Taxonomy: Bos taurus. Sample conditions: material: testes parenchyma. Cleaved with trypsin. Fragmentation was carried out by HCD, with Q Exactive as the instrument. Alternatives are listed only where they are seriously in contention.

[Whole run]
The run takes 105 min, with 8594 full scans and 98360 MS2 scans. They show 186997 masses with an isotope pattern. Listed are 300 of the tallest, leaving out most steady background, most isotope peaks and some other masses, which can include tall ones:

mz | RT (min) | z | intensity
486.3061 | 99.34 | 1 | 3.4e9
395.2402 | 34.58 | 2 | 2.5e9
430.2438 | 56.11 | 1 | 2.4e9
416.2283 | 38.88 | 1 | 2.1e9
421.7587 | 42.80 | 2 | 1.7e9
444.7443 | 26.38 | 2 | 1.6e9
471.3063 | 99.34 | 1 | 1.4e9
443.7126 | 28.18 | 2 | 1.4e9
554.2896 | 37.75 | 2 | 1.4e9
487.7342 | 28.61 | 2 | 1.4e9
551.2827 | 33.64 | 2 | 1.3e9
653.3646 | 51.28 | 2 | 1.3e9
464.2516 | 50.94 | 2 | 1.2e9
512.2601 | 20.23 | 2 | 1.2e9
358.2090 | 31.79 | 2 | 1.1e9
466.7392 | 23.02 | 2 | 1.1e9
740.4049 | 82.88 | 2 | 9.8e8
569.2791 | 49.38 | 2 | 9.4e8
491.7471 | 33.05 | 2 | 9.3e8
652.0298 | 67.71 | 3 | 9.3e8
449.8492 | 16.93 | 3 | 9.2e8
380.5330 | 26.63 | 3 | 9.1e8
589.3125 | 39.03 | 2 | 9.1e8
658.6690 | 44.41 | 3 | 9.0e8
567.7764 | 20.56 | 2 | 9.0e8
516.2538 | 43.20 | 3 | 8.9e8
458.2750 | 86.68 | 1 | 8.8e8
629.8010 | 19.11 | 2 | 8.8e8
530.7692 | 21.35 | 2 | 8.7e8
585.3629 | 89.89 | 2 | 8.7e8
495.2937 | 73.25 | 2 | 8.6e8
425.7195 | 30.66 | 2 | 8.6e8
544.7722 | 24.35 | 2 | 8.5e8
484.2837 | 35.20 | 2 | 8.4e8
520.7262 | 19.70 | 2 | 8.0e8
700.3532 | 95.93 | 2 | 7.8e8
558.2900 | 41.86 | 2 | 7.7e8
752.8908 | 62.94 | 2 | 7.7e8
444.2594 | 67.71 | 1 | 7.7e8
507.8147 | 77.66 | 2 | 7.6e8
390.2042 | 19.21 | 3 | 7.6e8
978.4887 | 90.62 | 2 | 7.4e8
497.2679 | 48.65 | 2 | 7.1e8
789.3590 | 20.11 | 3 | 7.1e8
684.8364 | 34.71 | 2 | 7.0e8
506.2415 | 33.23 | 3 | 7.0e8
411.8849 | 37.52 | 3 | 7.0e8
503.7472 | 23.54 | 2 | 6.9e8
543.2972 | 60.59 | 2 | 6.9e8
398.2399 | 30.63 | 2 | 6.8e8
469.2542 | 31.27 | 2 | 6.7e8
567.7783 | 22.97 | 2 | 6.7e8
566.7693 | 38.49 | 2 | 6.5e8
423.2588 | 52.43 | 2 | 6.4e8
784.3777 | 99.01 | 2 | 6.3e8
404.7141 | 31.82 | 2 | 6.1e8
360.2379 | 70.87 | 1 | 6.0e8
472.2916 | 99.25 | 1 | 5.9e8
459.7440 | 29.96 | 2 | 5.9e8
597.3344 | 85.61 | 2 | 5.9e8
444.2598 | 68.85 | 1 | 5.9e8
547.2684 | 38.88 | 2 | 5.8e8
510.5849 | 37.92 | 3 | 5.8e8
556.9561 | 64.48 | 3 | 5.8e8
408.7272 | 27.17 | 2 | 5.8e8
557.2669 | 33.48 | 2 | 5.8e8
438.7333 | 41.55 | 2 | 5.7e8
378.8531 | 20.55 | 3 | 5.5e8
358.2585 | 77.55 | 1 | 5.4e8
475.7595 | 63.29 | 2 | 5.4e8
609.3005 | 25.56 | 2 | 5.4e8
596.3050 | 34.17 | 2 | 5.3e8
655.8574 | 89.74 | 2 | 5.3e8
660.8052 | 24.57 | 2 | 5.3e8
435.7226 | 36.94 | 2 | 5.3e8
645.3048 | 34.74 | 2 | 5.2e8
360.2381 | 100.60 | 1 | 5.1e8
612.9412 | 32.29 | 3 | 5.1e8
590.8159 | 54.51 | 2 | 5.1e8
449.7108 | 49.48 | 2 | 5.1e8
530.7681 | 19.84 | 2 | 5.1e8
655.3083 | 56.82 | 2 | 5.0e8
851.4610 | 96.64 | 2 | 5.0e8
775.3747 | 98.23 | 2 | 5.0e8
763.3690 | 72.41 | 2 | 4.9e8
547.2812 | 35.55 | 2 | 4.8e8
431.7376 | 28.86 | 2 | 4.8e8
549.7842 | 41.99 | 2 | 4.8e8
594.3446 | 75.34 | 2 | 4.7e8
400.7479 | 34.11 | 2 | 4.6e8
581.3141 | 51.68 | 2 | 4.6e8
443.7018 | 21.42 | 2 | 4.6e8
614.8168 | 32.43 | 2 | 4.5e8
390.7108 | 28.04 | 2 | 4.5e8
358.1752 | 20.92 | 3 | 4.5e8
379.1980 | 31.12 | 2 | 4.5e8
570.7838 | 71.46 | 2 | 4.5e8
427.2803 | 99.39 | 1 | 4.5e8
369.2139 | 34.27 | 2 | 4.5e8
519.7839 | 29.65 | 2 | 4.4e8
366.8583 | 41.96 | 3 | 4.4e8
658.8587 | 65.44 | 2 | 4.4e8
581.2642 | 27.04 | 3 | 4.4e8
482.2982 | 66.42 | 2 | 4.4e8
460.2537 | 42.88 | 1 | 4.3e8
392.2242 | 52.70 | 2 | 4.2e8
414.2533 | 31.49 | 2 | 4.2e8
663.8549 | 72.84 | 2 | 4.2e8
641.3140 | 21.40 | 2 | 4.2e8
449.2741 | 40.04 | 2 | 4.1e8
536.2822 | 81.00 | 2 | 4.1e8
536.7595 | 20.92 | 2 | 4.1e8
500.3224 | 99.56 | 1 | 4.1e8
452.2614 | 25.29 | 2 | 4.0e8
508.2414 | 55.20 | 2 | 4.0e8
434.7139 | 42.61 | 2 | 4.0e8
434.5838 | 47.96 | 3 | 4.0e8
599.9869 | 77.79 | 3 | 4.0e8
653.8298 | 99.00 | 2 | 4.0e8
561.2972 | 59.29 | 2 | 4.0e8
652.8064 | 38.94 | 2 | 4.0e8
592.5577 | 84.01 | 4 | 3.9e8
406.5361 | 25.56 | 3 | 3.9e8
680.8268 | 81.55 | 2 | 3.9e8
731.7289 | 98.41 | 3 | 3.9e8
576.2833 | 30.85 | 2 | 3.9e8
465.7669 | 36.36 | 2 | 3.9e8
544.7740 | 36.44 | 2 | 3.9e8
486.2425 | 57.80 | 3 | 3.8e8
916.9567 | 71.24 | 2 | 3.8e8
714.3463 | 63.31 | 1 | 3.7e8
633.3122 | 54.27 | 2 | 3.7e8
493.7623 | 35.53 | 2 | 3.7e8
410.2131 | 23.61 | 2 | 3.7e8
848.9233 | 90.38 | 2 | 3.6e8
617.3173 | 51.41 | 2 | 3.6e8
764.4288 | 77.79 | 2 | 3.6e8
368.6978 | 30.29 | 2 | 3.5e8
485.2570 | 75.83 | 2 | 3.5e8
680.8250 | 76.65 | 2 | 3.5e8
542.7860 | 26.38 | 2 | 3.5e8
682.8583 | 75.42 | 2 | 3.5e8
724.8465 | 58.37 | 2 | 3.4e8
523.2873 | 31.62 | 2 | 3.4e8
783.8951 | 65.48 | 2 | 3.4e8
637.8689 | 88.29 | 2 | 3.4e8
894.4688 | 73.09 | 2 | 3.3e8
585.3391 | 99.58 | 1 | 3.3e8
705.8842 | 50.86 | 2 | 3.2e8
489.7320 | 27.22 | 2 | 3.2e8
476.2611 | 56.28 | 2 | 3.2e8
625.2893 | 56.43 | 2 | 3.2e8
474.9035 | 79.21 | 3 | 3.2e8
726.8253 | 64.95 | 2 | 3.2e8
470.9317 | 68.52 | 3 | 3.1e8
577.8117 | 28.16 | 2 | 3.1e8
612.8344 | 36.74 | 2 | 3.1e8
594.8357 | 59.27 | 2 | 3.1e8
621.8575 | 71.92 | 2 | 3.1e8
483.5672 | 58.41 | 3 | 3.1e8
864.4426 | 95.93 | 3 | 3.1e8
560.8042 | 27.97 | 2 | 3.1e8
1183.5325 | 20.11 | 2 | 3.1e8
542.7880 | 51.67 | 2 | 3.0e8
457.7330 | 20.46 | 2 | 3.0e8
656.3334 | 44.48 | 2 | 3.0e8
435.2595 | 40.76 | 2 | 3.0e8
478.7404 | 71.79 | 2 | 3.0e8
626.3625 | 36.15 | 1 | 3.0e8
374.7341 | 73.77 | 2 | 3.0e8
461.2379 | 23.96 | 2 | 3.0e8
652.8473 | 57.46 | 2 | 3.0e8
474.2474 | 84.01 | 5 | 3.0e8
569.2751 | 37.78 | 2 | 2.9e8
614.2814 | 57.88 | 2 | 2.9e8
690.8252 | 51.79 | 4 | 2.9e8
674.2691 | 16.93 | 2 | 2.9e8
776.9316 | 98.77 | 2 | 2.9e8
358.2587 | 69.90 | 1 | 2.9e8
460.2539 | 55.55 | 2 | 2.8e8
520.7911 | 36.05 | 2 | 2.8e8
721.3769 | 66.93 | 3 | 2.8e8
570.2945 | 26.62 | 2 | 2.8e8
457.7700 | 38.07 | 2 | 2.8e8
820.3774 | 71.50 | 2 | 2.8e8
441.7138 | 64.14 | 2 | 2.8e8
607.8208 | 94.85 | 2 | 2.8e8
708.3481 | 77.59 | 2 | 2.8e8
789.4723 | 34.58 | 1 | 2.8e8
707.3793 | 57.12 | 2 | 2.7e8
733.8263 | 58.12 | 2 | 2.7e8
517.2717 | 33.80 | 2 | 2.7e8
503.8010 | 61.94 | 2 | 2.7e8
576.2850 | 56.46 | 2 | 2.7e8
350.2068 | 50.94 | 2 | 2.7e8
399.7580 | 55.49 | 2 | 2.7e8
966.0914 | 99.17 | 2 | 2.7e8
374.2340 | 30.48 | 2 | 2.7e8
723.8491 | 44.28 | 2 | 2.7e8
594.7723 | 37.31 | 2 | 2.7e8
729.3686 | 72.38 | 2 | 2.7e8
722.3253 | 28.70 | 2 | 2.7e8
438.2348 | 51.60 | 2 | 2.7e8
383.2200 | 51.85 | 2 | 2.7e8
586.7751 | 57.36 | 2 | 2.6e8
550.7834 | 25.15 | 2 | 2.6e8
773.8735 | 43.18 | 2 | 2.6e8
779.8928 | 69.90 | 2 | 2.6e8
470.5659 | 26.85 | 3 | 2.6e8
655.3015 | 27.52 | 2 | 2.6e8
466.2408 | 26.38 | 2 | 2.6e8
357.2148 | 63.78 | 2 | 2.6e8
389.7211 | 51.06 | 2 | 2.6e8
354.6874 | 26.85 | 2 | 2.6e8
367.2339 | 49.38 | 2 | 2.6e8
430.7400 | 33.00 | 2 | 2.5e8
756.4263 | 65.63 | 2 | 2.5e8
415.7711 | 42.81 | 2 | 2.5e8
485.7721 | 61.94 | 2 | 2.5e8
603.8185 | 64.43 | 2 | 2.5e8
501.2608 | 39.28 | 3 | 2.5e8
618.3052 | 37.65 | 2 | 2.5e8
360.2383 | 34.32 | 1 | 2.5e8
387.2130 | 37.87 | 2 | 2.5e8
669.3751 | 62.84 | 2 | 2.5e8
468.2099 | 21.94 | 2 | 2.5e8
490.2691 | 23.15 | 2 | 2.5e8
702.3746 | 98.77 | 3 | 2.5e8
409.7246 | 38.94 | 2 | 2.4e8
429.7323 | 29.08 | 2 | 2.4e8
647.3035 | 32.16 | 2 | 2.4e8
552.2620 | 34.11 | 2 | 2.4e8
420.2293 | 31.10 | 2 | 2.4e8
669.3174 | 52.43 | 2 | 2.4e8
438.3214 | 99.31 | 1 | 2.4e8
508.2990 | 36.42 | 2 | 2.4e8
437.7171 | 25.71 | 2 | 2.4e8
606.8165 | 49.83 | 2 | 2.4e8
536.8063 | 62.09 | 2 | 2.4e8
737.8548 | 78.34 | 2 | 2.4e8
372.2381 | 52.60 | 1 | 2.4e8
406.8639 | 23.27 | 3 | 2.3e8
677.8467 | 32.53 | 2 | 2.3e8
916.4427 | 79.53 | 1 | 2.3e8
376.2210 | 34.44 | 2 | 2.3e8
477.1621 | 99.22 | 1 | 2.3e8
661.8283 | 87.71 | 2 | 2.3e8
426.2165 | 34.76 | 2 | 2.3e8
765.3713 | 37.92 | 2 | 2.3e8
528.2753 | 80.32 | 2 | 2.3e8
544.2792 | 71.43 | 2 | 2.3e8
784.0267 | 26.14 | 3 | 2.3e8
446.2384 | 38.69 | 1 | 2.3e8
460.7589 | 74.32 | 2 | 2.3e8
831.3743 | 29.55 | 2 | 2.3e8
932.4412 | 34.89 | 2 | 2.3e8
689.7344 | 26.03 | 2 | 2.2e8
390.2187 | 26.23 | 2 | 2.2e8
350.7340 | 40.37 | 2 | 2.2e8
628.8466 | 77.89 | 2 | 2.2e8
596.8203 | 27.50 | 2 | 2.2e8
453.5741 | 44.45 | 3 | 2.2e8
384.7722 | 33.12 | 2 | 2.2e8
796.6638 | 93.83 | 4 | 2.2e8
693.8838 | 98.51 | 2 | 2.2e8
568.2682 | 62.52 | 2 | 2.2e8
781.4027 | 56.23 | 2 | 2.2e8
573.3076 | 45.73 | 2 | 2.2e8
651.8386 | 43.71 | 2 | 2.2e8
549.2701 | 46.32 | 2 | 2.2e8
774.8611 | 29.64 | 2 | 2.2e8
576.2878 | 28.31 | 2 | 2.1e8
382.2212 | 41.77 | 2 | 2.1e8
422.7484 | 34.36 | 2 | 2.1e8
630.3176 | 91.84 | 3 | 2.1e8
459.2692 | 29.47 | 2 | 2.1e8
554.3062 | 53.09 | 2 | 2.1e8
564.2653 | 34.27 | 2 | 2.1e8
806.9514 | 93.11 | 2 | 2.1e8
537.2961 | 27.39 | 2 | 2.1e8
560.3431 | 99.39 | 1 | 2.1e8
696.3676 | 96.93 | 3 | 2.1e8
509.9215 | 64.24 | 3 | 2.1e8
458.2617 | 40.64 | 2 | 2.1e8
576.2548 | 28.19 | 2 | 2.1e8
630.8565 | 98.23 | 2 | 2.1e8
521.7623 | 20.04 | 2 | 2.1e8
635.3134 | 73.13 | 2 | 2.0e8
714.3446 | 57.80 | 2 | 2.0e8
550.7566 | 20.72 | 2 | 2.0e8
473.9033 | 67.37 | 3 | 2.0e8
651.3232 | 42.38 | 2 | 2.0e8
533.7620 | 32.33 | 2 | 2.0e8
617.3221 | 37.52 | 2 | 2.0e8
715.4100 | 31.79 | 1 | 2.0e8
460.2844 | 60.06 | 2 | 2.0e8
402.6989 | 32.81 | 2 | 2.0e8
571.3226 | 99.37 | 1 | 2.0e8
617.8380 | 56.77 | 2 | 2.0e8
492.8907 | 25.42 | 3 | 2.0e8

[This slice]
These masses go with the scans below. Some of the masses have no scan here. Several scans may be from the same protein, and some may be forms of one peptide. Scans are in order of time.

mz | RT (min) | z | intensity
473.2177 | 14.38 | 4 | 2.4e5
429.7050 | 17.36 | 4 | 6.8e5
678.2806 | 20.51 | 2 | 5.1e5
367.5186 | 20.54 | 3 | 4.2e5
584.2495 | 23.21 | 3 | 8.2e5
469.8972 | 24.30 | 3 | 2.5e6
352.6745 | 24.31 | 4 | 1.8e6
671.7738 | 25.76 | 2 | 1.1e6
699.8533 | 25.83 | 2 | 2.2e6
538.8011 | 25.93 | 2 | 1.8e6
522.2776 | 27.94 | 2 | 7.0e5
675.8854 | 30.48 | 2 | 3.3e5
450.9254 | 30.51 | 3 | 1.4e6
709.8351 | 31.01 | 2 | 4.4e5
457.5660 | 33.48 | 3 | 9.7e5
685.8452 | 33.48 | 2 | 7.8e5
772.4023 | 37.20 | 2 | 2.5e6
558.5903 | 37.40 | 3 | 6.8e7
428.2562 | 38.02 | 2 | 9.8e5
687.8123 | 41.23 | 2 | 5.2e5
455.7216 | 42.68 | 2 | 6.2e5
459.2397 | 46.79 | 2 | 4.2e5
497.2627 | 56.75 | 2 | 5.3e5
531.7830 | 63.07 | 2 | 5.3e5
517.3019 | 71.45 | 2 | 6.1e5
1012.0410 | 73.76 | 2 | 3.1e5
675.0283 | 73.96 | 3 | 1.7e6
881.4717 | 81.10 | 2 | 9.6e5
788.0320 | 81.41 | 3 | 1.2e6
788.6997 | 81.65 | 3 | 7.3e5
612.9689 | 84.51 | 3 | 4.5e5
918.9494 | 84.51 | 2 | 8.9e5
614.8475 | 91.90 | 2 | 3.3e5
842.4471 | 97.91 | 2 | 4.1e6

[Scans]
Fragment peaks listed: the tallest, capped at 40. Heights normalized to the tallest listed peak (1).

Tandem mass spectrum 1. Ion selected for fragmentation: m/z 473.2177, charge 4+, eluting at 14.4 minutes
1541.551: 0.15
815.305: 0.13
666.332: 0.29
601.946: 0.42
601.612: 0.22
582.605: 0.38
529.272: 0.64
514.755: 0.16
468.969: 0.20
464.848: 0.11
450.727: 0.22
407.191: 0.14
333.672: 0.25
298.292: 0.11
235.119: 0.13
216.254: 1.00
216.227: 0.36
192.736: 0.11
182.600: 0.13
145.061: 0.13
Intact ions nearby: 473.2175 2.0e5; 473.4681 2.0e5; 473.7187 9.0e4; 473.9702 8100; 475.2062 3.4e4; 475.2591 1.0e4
First choice: SGTERDDTGAPHHPQER
P(correct): 90%
Marked peaks:
145.061	b2
235.119	internal PH
333.672	y5++
450.727	y7++
514.755	y9++
529.272	y4
582.605	y15+++
601.612	y16+++
601.946	y16+++ isotope
666.332	y5

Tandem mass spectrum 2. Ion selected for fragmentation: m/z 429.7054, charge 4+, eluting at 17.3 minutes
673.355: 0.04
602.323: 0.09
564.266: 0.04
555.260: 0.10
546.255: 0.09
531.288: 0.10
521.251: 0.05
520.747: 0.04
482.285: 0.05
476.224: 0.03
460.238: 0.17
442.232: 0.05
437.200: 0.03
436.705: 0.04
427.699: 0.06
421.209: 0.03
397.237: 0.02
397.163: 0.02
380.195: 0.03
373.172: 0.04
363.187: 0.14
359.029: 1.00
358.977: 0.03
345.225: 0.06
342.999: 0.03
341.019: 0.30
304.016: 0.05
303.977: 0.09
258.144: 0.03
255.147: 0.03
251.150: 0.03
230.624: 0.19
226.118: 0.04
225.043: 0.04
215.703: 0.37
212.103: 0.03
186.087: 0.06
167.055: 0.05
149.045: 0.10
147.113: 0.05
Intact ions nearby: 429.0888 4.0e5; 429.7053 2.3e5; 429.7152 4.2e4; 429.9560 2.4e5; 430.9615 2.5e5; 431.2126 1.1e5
First choice: ELHNSPHGPASEPSEK
P(correct): 90%
Marked peaks:
147.113	y1
226.118	internal GPA
230.624	y4++
258.144	y2-H2O
363.187	y3
380.195	b3
427.699	b8-H2O++
436.705	b8++
442.232	y4-H2O
460.238	y4
476.224	b4-H2O
520.747	b10++
521.251	b10++ isotope
555.260	b11-H2O++
564.266	b11++

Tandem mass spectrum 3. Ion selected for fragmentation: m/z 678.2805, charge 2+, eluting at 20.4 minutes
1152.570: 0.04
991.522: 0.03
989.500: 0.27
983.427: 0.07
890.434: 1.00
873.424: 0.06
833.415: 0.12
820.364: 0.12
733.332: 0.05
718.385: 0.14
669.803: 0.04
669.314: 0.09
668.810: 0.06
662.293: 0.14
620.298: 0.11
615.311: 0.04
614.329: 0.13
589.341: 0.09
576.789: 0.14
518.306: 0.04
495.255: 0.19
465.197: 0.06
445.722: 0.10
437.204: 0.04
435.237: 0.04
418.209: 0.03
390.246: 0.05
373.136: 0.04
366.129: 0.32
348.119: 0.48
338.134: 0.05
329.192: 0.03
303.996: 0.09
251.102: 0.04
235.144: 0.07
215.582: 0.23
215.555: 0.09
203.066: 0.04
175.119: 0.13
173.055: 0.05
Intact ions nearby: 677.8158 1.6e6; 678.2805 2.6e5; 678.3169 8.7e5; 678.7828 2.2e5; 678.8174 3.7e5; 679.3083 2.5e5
First choice: GDEAYSAPSC[Carbamidomethyl]GNK
P(correct): 90%
Marked peaks:
173.055	b2
373.136	b4
662.293	y6
733.332	y7
820.364	y8
983.427	y9

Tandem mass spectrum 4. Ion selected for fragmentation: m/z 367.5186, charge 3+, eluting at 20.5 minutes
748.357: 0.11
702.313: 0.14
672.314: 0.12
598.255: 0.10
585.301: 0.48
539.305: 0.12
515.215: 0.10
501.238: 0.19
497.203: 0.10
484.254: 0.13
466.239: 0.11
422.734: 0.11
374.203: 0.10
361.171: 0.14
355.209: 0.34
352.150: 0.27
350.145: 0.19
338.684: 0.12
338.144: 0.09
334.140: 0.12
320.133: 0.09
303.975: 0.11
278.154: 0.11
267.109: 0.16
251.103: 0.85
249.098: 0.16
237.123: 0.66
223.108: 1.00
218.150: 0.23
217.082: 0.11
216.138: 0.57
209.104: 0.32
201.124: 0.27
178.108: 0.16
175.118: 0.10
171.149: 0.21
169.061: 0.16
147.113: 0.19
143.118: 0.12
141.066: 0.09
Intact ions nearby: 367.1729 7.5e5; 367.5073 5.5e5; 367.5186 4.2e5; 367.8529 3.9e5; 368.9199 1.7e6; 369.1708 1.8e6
First choice: VSELHQEMK
P(correct): 90%
Marked peaks:
147.113	y1
278.154	y2
501.238	y8++
672.314	y5

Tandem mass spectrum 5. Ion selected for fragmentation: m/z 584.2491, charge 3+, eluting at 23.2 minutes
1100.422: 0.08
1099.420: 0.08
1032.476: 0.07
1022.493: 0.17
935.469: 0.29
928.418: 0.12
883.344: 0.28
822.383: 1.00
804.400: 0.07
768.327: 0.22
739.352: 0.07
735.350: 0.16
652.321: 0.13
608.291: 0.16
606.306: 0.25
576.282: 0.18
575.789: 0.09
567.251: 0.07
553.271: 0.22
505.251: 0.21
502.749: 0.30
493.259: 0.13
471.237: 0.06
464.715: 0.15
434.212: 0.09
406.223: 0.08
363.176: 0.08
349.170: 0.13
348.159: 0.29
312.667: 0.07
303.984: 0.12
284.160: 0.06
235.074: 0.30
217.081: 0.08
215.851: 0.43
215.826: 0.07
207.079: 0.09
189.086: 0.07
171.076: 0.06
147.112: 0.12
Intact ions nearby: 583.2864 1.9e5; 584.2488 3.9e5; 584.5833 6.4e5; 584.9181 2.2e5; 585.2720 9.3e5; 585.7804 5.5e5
First choice: PGHAAAFSEDC[Carbamidomethyl]DSTSAK
P(correct): 99%
Marked peaks:
147.112	y1
363.176	b4
406.223	y4
434.212	b5
493.259	y5
505.251	b6
608.291	y6
652.321	b7
739.352	b8
768.327	y7
883.344	y8
1099.420	y10
1100.422	y10 isotope

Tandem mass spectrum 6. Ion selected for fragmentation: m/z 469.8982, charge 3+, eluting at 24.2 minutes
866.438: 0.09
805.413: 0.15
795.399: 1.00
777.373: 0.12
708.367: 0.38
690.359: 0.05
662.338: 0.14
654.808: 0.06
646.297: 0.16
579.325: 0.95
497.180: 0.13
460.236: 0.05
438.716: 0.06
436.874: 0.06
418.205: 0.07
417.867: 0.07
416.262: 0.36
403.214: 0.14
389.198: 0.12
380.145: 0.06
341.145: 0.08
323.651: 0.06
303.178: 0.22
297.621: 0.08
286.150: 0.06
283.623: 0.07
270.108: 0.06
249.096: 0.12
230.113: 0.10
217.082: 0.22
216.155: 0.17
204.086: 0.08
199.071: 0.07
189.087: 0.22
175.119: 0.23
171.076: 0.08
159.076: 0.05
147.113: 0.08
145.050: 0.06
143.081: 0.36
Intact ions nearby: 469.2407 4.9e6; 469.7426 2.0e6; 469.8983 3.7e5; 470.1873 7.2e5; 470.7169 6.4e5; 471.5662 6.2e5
First choice: VGHDGHPEYQIR
P(correct): 95%
Marked peaks:
175.119	y1
403.214	y6++
416.262	y3
417.867	y10+++
418.205	y10+++ isotope
436.874	y11+++
579.325	y4
646.297	y11-NH3++
654.808	y11++
690.359	y5-H2O
708.367	y5
805.413	y6

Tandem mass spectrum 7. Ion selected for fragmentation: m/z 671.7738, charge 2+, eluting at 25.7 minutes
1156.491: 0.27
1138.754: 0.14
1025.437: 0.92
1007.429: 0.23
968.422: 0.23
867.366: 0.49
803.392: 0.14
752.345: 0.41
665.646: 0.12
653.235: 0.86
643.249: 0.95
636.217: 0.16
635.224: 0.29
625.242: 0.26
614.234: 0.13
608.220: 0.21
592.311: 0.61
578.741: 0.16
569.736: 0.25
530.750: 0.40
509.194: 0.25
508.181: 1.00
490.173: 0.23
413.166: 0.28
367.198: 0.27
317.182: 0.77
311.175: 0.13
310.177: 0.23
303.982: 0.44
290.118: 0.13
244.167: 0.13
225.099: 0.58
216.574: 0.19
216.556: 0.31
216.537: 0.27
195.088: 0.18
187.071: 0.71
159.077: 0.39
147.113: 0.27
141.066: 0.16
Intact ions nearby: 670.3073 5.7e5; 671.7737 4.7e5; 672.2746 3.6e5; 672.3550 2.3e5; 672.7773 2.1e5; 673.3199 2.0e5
First choice: GEMGTDC[Carbamidomethyl]PQGYK
P(correct): 99%
Marked peaks:
147.113	y1
159.077	a2
187.071	b2
290.118	a3
310.177	y2
367.198	y3
569.736	y10-H2O++
578.741	y10++
592.311	y5
752.345	y6
867.366	y7
968.422	y8
1007.429	y9-H2O
1025.437	y9
1156.491	y10

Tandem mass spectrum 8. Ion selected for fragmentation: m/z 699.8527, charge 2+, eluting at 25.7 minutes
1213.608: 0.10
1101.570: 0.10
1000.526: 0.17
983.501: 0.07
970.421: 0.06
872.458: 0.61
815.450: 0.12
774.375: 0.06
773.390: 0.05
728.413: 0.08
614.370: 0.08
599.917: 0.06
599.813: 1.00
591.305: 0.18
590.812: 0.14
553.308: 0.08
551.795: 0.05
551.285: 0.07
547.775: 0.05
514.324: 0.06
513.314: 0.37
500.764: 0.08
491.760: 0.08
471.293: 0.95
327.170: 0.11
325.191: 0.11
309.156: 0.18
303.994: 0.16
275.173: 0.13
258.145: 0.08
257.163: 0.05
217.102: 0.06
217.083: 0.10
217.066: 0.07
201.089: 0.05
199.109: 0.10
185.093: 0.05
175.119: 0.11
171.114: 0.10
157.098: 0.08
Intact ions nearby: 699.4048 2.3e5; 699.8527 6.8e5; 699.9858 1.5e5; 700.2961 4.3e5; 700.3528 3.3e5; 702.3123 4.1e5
First choice: EAPTQGSNTPLQR
P(correct): 99%
Marked peaks:
171.114	internal PT-CO
175.119	y1
199.109	internal PT
201.089	b2
309.156	internal PTQ-H2O
327.170	internal PTQ
491.760	y9-H2O++
500.764	y9++
513.314	y4
551.285	y10++
590.812	y11-H2O++
591.305	y11-NH3++
599.813	y11++
614.370	y5
728.413	y6
815.450	y7
872.458	y8
983.501	y9-NH3
1000.526	y9
1101.570	y10

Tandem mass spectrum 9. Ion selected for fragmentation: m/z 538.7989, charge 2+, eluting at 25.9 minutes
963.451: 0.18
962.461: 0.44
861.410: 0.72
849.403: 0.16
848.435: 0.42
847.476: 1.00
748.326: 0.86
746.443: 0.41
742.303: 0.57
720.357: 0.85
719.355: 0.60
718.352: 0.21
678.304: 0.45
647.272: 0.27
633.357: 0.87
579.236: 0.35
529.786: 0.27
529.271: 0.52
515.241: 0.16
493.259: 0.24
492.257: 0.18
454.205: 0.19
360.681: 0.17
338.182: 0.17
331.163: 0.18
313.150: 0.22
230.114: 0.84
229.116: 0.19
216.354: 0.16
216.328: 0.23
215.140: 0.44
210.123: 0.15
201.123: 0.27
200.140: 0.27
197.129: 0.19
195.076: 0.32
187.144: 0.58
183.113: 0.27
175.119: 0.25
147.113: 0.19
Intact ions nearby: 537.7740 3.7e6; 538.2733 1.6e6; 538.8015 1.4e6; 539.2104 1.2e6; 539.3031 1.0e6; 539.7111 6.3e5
First choice: TQTISATQVK
P(correct): 90%
Marked peaks:
147.113	y1
230.114	b2
313.150	b3-H2O
331.163	b3
529.786	parent-H2O++
633.357	y6
746.443	y7
847.476	y8

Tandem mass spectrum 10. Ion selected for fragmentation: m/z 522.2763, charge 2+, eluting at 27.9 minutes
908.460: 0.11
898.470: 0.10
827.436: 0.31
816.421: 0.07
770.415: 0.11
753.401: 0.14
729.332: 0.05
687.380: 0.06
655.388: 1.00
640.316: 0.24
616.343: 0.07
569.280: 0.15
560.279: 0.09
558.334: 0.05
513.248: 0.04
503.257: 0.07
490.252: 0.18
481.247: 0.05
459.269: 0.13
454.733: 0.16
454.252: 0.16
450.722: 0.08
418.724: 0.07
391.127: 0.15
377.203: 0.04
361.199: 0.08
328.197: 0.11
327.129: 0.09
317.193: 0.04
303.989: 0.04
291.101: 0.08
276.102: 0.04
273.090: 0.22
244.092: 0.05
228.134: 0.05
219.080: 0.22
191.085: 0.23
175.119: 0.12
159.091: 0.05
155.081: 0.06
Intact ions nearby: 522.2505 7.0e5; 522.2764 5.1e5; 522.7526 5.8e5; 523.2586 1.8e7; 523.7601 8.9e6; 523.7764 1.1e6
First choice: LNEALQAER
P(correct): 90%
Marked peaks:
175.119	y1
228.134	b2
503.257	y4
616.343	y5
687.380	y6
816.421	y7
Another precursor seems to contribute: M[Oxidation]AGDPVANVR, charge 2, m/z 523.26; its peaks: b2 219.080, b3 276.102, b4 391.127, y4 459.269, y5 558.334, y6 655.388, y7 770.415, y8 827.436, y9 898.470

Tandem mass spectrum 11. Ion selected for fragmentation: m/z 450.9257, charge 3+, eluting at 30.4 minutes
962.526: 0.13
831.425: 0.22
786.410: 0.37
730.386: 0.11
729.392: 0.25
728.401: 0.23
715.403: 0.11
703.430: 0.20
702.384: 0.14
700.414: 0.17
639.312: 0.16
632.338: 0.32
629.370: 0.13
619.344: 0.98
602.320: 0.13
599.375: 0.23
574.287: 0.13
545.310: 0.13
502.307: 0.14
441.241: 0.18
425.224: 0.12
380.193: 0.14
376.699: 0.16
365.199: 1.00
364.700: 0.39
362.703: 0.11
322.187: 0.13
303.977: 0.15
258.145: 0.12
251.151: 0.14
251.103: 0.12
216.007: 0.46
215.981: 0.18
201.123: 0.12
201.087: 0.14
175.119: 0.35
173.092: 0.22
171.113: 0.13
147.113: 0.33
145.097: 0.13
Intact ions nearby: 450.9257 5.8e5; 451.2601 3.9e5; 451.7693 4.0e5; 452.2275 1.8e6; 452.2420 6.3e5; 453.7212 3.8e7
First choice: IHTGRHFLLEK
P(correct): 98%
Marked peaks:
147.113	y1
251.151	b2
258.145	y2-H2O
425.224	b7++
619.344	y10++
702.384	b6
831.425	b7-H2O
962.526	b8

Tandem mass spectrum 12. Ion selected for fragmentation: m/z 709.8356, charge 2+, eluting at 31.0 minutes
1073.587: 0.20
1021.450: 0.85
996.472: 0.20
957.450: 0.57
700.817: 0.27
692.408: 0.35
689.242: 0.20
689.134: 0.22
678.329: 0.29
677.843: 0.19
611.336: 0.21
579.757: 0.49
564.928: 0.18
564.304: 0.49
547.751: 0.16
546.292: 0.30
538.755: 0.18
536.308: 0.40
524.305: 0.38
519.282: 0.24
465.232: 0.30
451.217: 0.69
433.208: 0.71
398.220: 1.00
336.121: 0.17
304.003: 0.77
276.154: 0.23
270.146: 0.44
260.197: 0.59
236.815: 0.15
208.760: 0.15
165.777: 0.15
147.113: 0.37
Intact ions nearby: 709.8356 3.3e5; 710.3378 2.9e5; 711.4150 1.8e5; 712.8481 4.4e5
First choice: FLHPEATEAM[Oxidation]EK
P(correct): 90%
Marked peaks:
147.113	y1
276.154	y2
398.220	b3
579.757	y10++
957.450	y9-CH4SO
996.472	b9
1021.450	y9

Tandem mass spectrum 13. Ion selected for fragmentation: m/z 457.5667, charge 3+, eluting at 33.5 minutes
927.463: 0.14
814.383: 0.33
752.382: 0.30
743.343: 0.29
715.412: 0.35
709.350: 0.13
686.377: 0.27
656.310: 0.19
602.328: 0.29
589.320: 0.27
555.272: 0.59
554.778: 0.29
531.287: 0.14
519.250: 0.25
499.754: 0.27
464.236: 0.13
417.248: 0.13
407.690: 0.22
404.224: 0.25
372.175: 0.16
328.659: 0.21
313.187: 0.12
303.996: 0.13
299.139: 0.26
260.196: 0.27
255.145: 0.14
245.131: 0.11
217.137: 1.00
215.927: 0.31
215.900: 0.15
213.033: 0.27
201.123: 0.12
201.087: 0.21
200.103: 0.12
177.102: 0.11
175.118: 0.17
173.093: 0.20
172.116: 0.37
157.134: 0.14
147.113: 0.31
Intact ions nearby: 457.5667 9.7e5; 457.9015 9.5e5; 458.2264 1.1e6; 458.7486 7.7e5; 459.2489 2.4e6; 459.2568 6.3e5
First choice: MIQALASHDAGTR
P(correct): 99%
Marked peaks:
175.118	y1
200.103	internal QA
217.137	a2
245.131	b2
313.187	internal IQA
328.659	y6++
372.175	y7++
404.224	y4
407.690	y8++
464.236	y9++
499.754	y10++
519.250	y5
554.778	y11-H2O++
555.272	y11-NH3++
656.310	y6
743.343	y7
814.383	y8
927.463	y9
Another precursor seems to contribute: AELANIER, charge 2, m/z 458.25; its peaks: b2 201.087, y3 417.248, y4 531.287, y5 602.328, y6 715.412

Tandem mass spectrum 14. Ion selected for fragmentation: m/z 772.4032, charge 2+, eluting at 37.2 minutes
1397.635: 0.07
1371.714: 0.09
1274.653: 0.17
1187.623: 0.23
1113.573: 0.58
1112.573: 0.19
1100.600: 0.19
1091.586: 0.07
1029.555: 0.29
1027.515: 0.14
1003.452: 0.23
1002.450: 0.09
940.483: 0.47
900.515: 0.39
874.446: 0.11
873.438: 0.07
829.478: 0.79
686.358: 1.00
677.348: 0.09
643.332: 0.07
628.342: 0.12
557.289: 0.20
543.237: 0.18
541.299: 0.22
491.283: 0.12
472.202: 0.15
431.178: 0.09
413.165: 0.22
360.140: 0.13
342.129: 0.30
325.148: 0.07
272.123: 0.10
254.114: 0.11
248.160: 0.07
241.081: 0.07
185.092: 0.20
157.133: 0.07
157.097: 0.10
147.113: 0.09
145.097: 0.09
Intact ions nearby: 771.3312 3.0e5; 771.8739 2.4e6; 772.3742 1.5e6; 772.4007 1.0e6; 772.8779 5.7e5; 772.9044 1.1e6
First choice: TAPSSAEAPLQGSVTK
P(correct): 99%
Marked peaks:
145.097	a2
147.113	y1
157.097	internal PS-CO
185.092	internal PS
248.160	y2
254.114	internal PSS-H2O
272.123	internal PSS
472.202	internal PSSAE
491.283	y5
543.237	internal PSSAEA
677.348	y14-H2O++
686.358	y14++
829.478	y8
900.515	y9
1029.555	y10
1100.600	y11
1187.623	y12
1274.653	y13
1371.714	y14

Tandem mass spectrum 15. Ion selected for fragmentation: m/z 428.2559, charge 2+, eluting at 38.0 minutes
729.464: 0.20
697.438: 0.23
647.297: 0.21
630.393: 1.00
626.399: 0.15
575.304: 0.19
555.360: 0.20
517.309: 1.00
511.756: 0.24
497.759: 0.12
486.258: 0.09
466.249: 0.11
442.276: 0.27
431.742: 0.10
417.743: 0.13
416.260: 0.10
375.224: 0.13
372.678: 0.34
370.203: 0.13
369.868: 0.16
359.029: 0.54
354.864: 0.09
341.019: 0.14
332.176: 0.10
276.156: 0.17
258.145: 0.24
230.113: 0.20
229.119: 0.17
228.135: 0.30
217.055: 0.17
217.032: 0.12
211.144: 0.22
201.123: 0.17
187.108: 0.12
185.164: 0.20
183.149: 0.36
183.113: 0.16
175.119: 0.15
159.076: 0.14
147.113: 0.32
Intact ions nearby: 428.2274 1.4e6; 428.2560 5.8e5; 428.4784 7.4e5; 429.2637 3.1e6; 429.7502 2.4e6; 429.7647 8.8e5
First choice: SAAALAVPR
P(correct): 90%
Marked peaks:
159.076	b2
175.119	y1
230.113	b3
442.276	y4
555.360	y5
626.399	y6
697.438	y7

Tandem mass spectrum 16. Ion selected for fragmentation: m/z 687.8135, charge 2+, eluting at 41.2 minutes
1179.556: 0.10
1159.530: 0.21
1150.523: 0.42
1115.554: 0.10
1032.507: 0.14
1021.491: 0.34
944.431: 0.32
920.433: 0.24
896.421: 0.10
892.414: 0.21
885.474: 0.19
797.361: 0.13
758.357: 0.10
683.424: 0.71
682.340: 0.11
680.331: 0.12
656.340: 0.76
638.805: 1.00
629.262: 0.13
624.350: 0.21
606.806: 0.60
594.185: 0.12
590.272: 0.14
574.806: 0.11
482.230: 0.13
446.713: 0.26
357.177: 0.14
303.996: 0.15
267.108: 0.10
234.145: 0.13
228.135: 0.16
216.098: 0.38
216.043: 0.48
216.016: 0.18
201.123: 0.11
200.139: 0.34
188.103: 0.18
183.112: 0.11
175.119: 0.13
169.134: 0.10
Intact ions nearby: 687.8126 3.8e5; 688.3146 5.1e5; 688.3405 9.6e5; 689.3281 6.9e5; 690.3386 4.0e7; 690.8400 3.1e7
First choice: NTSQFDGDYISK
P(correct): 90%
Marked peaks:
188.103	a2
216.098	b2
234.145	y2
682.340	y6
797.361	y7
944.431	y8
1159.530	y10
Another precursor seems to contribute: VPM[Oxidation]M[Oxidation]SDPQAVLR, charge 2, m/z 688.34; its peaks: y1 175.119, y6 683.424, y8 885.474, y9 1032.507, y10 1179.556

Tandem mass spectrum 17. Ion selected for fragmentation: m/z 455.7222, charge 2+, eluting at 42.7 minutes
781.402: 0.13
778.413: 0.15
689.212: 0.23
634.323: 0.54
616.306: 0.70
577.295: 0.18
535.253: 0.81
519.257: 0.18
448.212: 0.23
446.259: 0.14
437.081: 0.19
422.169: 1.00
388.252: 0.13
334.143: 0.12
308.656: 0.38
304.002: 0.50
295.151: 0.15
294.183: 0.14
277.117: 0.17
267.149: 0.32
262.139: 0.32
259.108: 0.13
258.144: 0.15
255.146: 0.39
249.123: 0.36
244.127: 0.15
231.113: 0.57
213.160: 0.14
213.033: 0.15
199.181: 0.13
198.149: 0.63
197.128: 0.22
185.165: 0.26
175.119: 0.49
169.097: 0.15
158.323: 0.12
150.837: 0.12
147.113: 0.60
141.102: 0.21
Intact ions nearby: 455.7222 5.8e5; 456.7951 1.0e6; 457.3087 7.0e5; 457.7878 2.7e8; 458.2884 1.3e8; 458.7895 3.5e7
First choice: EFVIC[Carbamidomethyl]DK
P(correct): 99%
Marked peaks:
147.113	y1
185.165	internal VI-CO
213.160	internal VI
244.127	y2-H2O
249.123	a2
259.108	b2-H2O
262.139	y2
277.117	b2
308.656	y5-H2O++
422.169	y3
535.253	y4
616.306	y5-H2O
634.323	y5

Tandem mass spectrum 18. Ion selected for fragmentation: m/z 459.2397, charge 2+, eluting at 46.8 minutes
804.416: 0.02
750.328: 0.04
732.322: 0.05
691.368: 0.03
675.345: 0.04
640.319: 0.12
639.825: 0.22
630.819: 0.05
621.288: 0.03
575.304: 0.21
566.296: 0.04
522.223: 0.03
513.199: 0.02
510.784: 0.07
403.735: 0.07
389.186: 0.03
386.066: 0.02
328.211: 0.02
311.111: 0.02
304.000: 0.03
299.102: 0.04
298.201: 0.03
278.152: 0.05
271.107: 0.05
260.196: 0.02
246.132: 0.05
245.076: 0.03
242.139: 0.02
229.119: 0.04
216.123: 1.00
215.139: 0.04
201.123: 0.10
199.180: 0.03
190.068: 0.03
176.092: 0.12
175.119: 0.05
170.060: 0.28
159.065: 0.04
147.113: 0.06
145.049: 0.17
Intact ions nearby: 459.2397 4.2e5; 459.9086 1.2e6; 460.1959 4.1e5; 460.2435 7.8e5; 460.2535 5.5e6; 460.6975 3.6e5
First choice: LEWEVNK
P(correct): 90%
Marked peaks:
147.113	y1
215.139	a2
675.345	y5

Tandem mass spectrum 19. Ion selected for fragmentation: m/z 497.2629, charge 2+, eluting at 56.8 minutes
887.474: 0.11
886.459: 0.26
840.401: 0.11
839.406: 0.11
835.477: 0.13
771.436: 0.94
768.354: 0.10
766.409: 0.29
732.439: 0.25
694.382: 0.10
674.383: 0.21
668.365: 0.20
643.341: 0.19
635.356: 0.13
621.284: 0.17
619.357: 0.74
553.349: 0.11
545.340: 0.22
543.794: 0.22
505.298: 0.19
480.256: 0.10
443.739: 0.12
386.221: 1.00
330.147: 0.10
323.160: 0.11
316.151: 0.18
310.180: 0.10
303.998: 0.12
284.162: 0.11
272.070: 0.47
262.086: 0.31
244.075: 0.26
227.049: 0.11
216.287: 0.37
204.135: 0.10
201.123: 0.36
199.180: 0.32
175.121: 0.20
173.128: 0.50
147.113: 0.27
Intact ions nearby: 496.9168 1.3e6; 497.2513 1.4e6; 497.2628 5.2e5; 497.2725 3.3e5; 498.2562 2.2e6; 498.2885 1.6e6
First choice: TC[Carbamidomethyl]LPAYLR
P(correct): 90%
Marked peaks:
175.121	y1
244.075	b2-H2O
262.086	b2
310.180	y5++
619.357	y5
732.439	y6
Another precursor seems to contribute: EC[Carbamidomethyl]LSLDPEELRK, charge 3, m/z 496.92; its peaks: y1 147.113, y4 545.340, y5 674.383, y6 771.436, y7 886.459

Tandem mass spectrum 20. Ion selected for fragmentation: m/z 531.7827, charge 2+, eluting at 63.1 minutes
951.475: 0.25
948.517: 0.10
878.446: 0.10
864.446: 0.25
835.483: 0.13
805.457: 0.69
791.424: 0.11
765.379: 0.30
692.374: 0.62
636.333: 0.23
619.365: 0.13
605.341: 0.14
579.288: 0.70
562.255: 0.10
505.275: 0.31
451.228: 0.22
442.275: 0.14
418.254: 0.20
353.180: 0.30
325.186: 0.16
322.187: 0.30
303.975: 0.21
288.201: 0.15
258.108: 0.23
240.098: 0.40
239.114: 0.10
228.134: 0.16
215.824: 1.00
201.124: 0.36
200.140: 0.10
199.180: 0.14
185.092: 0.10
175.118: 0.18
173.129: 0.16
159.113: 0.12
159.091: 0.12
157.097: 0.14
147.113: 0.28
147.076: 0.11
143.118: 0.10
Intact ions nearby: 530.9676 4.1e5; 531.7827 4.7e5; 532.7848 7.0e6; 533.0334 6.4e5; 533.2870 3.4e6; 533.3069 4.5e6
First choice: EQLLQEFR
P(correct): 99%
Marked peaks:
175.118	y1
240.098	b2-H2O
258.108	b2
322.187	y2
353.180	b3-H2O
451.228	y3
562.255	y4-NH3
579.288	y4
692.374	y5
805.457	y6

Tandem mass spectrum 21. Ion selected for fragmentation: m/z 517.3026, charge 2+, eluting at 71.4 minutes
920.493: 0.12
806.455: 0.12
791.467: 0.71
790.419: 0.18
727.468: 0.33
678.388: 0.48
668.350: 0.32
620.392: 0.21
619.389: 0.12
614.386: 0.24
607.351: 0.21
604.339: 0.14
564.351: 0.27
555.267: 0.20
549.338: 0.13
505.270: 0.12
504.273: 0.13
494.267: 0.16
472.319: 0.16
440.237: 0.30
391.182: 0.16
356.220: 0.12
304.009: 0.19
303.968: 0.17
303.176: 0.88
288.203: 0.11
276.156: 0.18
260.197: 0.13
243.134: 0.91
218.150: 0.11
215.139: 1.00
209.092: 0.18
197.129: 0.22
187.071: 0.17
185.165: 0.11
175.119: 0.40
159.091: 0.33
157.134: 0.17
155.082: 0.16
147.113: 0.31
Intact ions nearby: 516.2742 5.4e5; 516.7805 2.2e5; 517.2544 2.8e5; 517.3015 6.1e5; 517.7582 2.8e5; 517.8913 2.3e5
First choice: LELALSM[Oxidation]IK
P(correct): 99%
Marked peaks:
147.113	y1
215.139	a2
243.134	b2
260.197	y2
356.220	b3
494.267	y4
607.351	y5
614.386	y6-CH4SO
678.388	y6
791.467	y7

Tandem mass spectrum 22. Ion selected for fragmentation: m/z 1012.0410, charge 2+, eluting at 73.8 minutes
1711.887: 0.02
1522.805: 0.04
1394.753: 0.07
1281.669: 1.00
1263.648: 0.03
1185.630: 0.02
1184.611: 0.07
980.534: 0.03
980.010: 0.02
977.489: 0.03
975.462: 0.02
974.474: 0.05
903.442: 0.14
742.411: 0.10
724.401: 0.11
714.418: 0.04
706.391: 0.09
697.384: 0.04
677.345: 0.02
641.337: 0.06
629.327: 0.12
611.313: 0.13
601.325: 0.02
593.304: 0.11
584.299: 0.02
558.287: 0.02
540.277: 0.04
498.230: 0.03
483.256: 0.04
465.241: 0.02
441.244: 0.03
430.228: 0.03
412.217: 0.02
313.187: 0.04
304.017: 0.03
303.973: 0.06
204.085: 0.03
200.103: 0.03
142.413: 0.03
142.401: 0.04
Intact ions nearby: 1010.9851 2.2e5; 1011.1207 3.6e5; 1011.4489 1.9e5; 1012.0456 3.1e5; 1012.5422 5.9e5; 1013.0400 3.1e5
First choice: AGALSTGALPPLAPEGESVASK
P(correct): 90%
Marked peaks:
200.103	b3
313.187	b4
483.256	b6-H2O
540.277	b7-H2O
558.287	b7
584.299	y12-NH3++
611.313	b8-H2O
629.327	b8
641.337	y13++
677.345	y7
714.418	a9
724.401	b9-H2O
742.411	b9
903.442	y9
974.474	y10
1184.611	y12
1263.648	y13-H2O
1281.669	y13
1394.753	y14
1522.805	y16

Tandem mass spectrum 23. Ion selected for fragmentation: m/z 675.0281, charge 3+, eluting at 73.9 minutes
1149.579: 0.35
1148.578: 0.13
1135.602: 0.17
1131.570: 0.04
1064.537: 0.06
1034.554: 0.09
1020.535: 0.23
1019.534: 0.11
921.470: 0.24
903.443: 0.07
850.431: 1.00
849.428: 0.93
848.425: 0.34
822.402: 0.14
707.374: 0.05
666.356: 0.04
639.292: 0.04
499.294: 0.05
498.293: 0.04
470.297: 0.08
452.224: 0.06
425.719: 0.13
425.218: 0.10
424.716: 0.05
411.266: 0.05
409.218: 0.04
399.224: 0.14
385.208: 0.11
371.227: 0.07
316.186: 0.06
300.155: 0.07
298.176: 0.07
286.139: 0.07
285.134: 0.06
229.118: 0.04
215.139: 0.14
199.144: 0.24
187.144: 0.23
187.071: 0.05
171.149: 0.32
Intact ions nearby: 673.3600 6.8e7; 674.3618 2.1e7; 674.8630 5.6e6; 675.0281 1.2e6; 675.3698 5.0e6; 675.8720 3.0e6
First choice: AGALSTGALPPLAPEGESVASK
P(correct): 60%
Marked peaks:
452.224	y9++
903.443	y9
Another precursor seems to contribute: TLTIVDTGIGMTK, charge 2, m/z 675.37; its peaks: b2 215.139, b3 316.186, y7 707.374, y8 822.402, y9 921.470, y10 1034.554, y11 1135.602

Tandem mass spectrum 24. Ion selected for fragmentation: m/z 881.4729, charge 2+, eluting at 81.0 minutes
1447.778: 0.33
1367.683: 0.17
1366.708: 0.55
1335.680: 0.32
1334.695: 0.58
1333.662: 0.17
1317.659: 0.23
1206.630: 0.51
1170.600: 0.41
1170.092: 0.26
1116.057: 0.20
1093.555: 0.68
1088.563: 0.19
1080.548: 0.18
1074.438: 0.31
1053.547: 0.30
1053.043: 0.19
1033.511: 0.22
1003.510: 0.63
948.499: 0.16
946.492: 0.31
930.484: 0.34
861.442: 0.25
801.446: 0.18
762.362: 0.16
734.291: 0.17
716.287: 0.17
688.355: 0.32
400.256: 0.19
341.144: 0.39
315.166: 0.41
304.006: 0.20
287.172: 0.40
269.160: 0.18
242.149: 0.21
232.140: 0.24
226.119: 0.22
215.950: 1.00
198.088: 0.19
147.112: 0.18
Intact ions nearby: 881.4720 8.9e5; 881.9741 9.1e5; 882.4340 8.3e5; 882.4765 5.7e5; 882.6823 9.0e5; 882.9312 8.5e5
First choice: GTGVIQLYEIQQGDLK
P(correct): 99%
Marked peaks:
147.112	y1
198.088	b3-H2O
287.172	a4
315.166	b4
688.355	y6
801.446	y7
930.484	y8
1093.555	y9
1206.630	y10
1317.659	y11-NH3
1334.695	y11
1447.778	y12

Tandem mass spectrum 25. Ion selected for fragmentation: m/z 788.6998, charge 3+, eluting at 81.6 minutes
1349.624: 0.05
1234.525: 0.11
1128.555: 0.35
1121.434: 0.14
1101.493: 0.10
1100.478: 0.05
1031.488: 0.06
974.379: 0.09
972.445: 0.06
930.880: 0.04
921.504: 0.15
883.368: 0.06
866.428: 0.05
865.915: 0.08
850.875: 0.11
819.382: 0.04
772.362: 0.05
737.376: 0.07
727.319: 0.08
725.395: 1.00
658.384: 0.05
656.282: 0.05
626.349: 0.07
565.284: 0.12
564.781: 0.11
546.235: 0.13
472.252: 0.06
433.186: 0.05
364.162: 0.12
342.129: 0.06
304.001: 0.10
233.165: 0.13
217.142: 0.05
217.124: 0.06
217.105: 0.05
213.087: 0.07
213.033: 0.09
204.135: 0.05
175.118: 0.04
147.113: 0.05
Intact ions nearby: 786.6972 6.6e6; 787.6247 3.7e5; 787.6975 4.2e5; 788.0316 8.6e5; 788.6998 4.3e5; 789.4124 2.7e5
First choice: HEQNFASC[Carbamidomethyl]FLPDEEAAQALGK picked at isotope +2
P(correct): 90%
Marked peaks:
147.113	y1
204.135	y2
342.129	internal PDE
364.162	b6++
564.781	y11++
565.284	y11++ isotope
656.282	b5
658.384	y7
727.319	b6
974.379	b8
1031.488	y10
1121.434	b9
1128.555	y11
1234.525	b10

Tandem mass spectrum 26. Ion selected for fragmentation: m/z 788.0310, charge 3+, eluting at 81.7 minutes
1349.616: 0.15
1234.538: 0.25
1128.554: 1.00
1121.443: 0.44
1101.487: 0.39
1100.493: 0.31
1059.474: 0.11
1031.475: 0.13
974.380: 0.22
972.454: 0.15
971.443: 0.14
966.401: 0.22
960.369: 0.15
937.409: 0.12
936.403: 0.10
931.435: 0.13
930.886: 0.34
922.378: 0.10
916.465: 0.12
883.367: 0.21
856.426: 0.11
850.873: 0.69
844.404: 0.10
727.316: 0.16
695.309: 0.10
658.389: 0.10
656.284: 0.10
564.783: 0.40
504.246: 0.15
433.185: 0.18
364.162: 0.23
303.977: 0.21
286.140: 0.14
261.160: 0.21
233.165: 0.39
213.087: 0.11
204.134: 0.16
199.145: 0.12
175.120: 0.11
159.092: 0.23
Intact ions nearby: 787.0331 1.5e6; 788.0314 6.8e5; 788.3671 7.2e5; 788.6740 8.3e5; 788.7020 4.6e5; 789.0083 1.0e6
First choice: HEQNFASC[Carbamidomethyl]FLPDEEAAQALGK
P(correct): 90%
Marked peaks:
204.134	y2
364.162	b6++
564.783	y11++
656.284	b5
658.389	y7
727.316	b6
974.380	b8
1121.443	b9
1128.554	y11
1234.538	b10

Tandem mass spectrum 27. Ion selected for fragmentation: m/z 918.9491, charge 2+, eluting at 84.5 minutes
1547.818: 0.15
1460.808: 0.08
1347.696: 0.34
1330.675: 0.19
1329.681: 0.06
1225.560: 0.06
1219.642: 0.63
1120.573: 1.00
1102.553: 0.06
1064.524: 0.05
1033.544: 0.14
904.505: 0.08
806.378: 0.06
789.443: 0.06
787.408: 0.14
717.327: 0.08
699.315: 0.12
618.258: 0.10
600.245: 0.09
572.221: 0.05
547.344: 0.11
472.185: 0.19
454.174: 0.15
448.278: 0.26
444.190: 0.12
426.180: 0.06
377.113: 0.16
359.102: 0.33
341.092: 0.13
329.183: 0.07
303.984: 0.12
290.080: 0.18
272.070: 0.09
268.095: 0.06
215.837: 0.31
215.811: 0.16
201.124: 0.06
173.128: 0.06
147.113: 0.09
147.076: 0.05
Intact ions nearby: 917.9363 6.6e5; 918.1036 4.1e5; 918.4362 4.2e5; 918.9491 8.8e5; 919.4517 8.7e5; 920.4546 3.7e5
First choice: EC[Carbamidomethyl]SLQVSEDELVSTLK
P(correct): 99%
Marked peaks:
147.113	y1
173.128	internal SL-CO
201.124	internal SL
272.070	b2-H2O
290.080	b2
329.183	internal SLQ
359.102	b3-H2O
377.113	b3
448.278	y4
472.185	b4-H2O
547.344	y5
600.245	b5-H2O
618.258	b5
699.315	b6-H2O
717.327	b6
904.505	y8
1033.544	y9
1102.553	y10-H2O
1120.573	y10
1219.642	y11
1329.681	y12-H2O
1330.675	y12-NH3
1347.696	y12
1460.808	y13
1547.818	y14

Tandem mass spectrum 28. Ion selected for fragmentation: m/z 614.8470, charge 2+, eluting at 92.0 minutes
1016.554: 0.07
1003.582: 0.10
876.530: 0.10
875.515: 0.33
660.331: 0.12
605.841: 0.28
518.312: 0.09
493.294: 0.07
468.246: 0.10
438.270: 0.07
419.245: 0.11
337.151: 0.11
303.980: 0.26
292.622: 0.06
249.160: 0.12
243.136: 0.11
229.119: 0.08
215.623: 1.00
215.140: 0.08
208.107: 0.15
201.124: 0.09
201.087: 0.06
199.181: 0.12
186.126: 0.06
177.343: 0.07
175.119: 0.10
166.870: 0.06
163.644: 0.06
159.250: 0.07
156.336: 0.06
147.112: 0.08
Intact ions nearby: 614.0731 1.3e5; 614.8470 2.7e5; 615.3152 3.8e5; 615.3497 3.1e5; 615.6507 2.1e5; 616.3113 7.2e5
First choice: QPQPFLVLMR
P(correct): 99%
Marked peaks:
175.119	y1
208.107	b2-H2O
337.151	b3-NH3
419.245	y3
438.270	y7++
518.312	y4
605.841	parent-H2O++
875.515	y7
1003.582	y8

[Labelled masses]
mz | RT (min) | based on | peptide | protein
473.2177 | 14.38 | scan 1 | SGTERDDTGAPHHPQER | HEATR6
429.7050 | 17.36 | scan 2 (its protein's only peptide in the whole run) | ELHNSPHGPASEPSEK | KCTD5 (rests on one peptide)
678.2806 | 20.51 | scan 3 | GDEAYSAPSC[Carbamidomethyl]GNK | ADAM9
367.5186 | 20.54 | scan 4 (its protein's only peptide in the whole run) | VSELHQEMK | PACSIN1 (rests on one peptide)
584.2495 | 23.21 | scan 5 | PGHAAAFSEDC[Carbamidomethyl]DSTSAK | GLT8D1
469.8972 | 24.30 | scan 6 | VGHDGHPEYQIR | CUL7
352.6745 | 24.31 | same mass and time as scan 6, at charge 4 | VGHDGHPEYQIR | CUL7
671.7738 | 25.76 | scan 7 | GEMGTDC[Carbamidomethyl]PQGYK | LTBP3
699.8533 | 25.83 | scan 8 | EAPTQGSNTPLQR | CUL7
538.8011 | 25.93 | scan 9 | TQTISATQVK | EXOSC9
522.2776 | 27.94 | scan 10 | LNEALQAER | PDE4DIP
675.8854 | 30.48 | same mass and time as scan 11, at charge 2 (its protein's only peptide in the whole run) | IHTGRHFLLEK | ZNF566 (rests on one peptide)
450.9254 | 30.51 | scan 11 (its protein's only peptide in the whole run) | IHTGRHFLLEK | ZNF566 (rests on one peptide)
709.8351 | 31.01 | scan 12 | FLHPEATEAM[Oxidation]EK | UBL4A
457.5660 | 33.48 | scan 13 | MIQALASHDAGTR | CUL7
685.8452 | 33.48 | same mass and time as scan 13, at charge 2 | MIQALASHDAGTR | CUL7
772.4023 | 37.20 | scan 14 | TAPSSAEAPLQGSVTK | MKRN1
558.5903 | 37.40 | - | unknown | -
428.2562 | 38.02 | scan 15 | SAAALAVPR | HEATR6
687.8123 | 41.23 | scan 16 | NTSQFDGDYISK | SUCO
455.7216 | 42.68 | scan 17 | EFVIC[Carbamidomethyl]DK | SMARCD1
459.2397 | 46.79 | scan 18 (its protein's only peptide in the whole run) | LEWEVNK | HFE (rests on one peptide)
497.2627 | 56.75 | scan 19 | TC[Carbamidomethyl]LPAYLR | CUL7
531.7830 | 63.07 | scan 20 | EQLLQEFR | PDE4DIP
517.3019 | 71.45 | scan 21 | LELALSM[Oxidation]IK | PDE4DIP
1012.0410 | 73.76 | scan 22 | AGALSTGALPPLAPEGESVASK | LTBP3
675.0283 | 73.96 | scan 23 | AGALSTGALPPLAPEGESVASK (uncertain) | LTBP3, if the peptide is right
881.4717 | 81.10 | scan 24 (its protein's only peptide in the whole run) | GTGVIQLYEIQQGDLK | DNAAF10 (rests on one peptide)
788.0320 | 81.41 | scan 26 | HEQNFASC[Carbamidomethyl]FLPDEEAAQALGK | CUL7
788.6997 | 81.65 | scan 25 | HEQNFASC[Carbamidomethyl]FLPDEEAAQALGK picked at isotope +2 | CUL7
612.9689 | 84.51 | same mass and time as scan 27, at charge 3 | EC[Carbamidomethyl]SLQVSEDELVSTLK | UBL4A
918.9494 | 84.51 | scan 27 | EC[Carbamidomethyl]SLQVSEDELVSTLK | UBL4A
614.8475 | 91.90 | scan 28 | QPQPFLVLMR | CUL7
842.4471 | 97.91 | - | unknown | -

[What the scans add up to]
- Scans 1 and 15: 2 peptides of HEAT repeat-containing protein 6 (HEATR6, E1BHR5). These scans cover residues 1024-1032 and 1116-1132 of its 1185 residues.
- Scans 6, 8, 13, 19, 25, 26 and 28: 6 peptides of Cullin 7 (CUL7, E1BK00). These scans cover residues 30-41, 184-196, 602-614, 653-662, 1011-1031 and 1415-1422 of its 1701 residues.
- Scans 7 and 22: 2 peptides of Latent-transforming growth factor beta-binding protein 3 (LTBP3, A0AAA9SMP2). These scans cover residues 158-179 and 332-343 of its 1341 residues. Scan 23 may belong here too.
- Scans 10, 20 and 21: 3 peptides of Phosphodiesterase 4D interacting protein (PDE4DIP, A0A3Q1LKW4). These scans cover residues 287-295, 609-616 and 1036-1044 of its 2520 residues.
- Scans 12 and 27: 2 peptides of Ubiquitin-like protein 4A (UBL4A, Q3SZ34). These scans cover residues 12-27 and 144-155 of its 195 residues.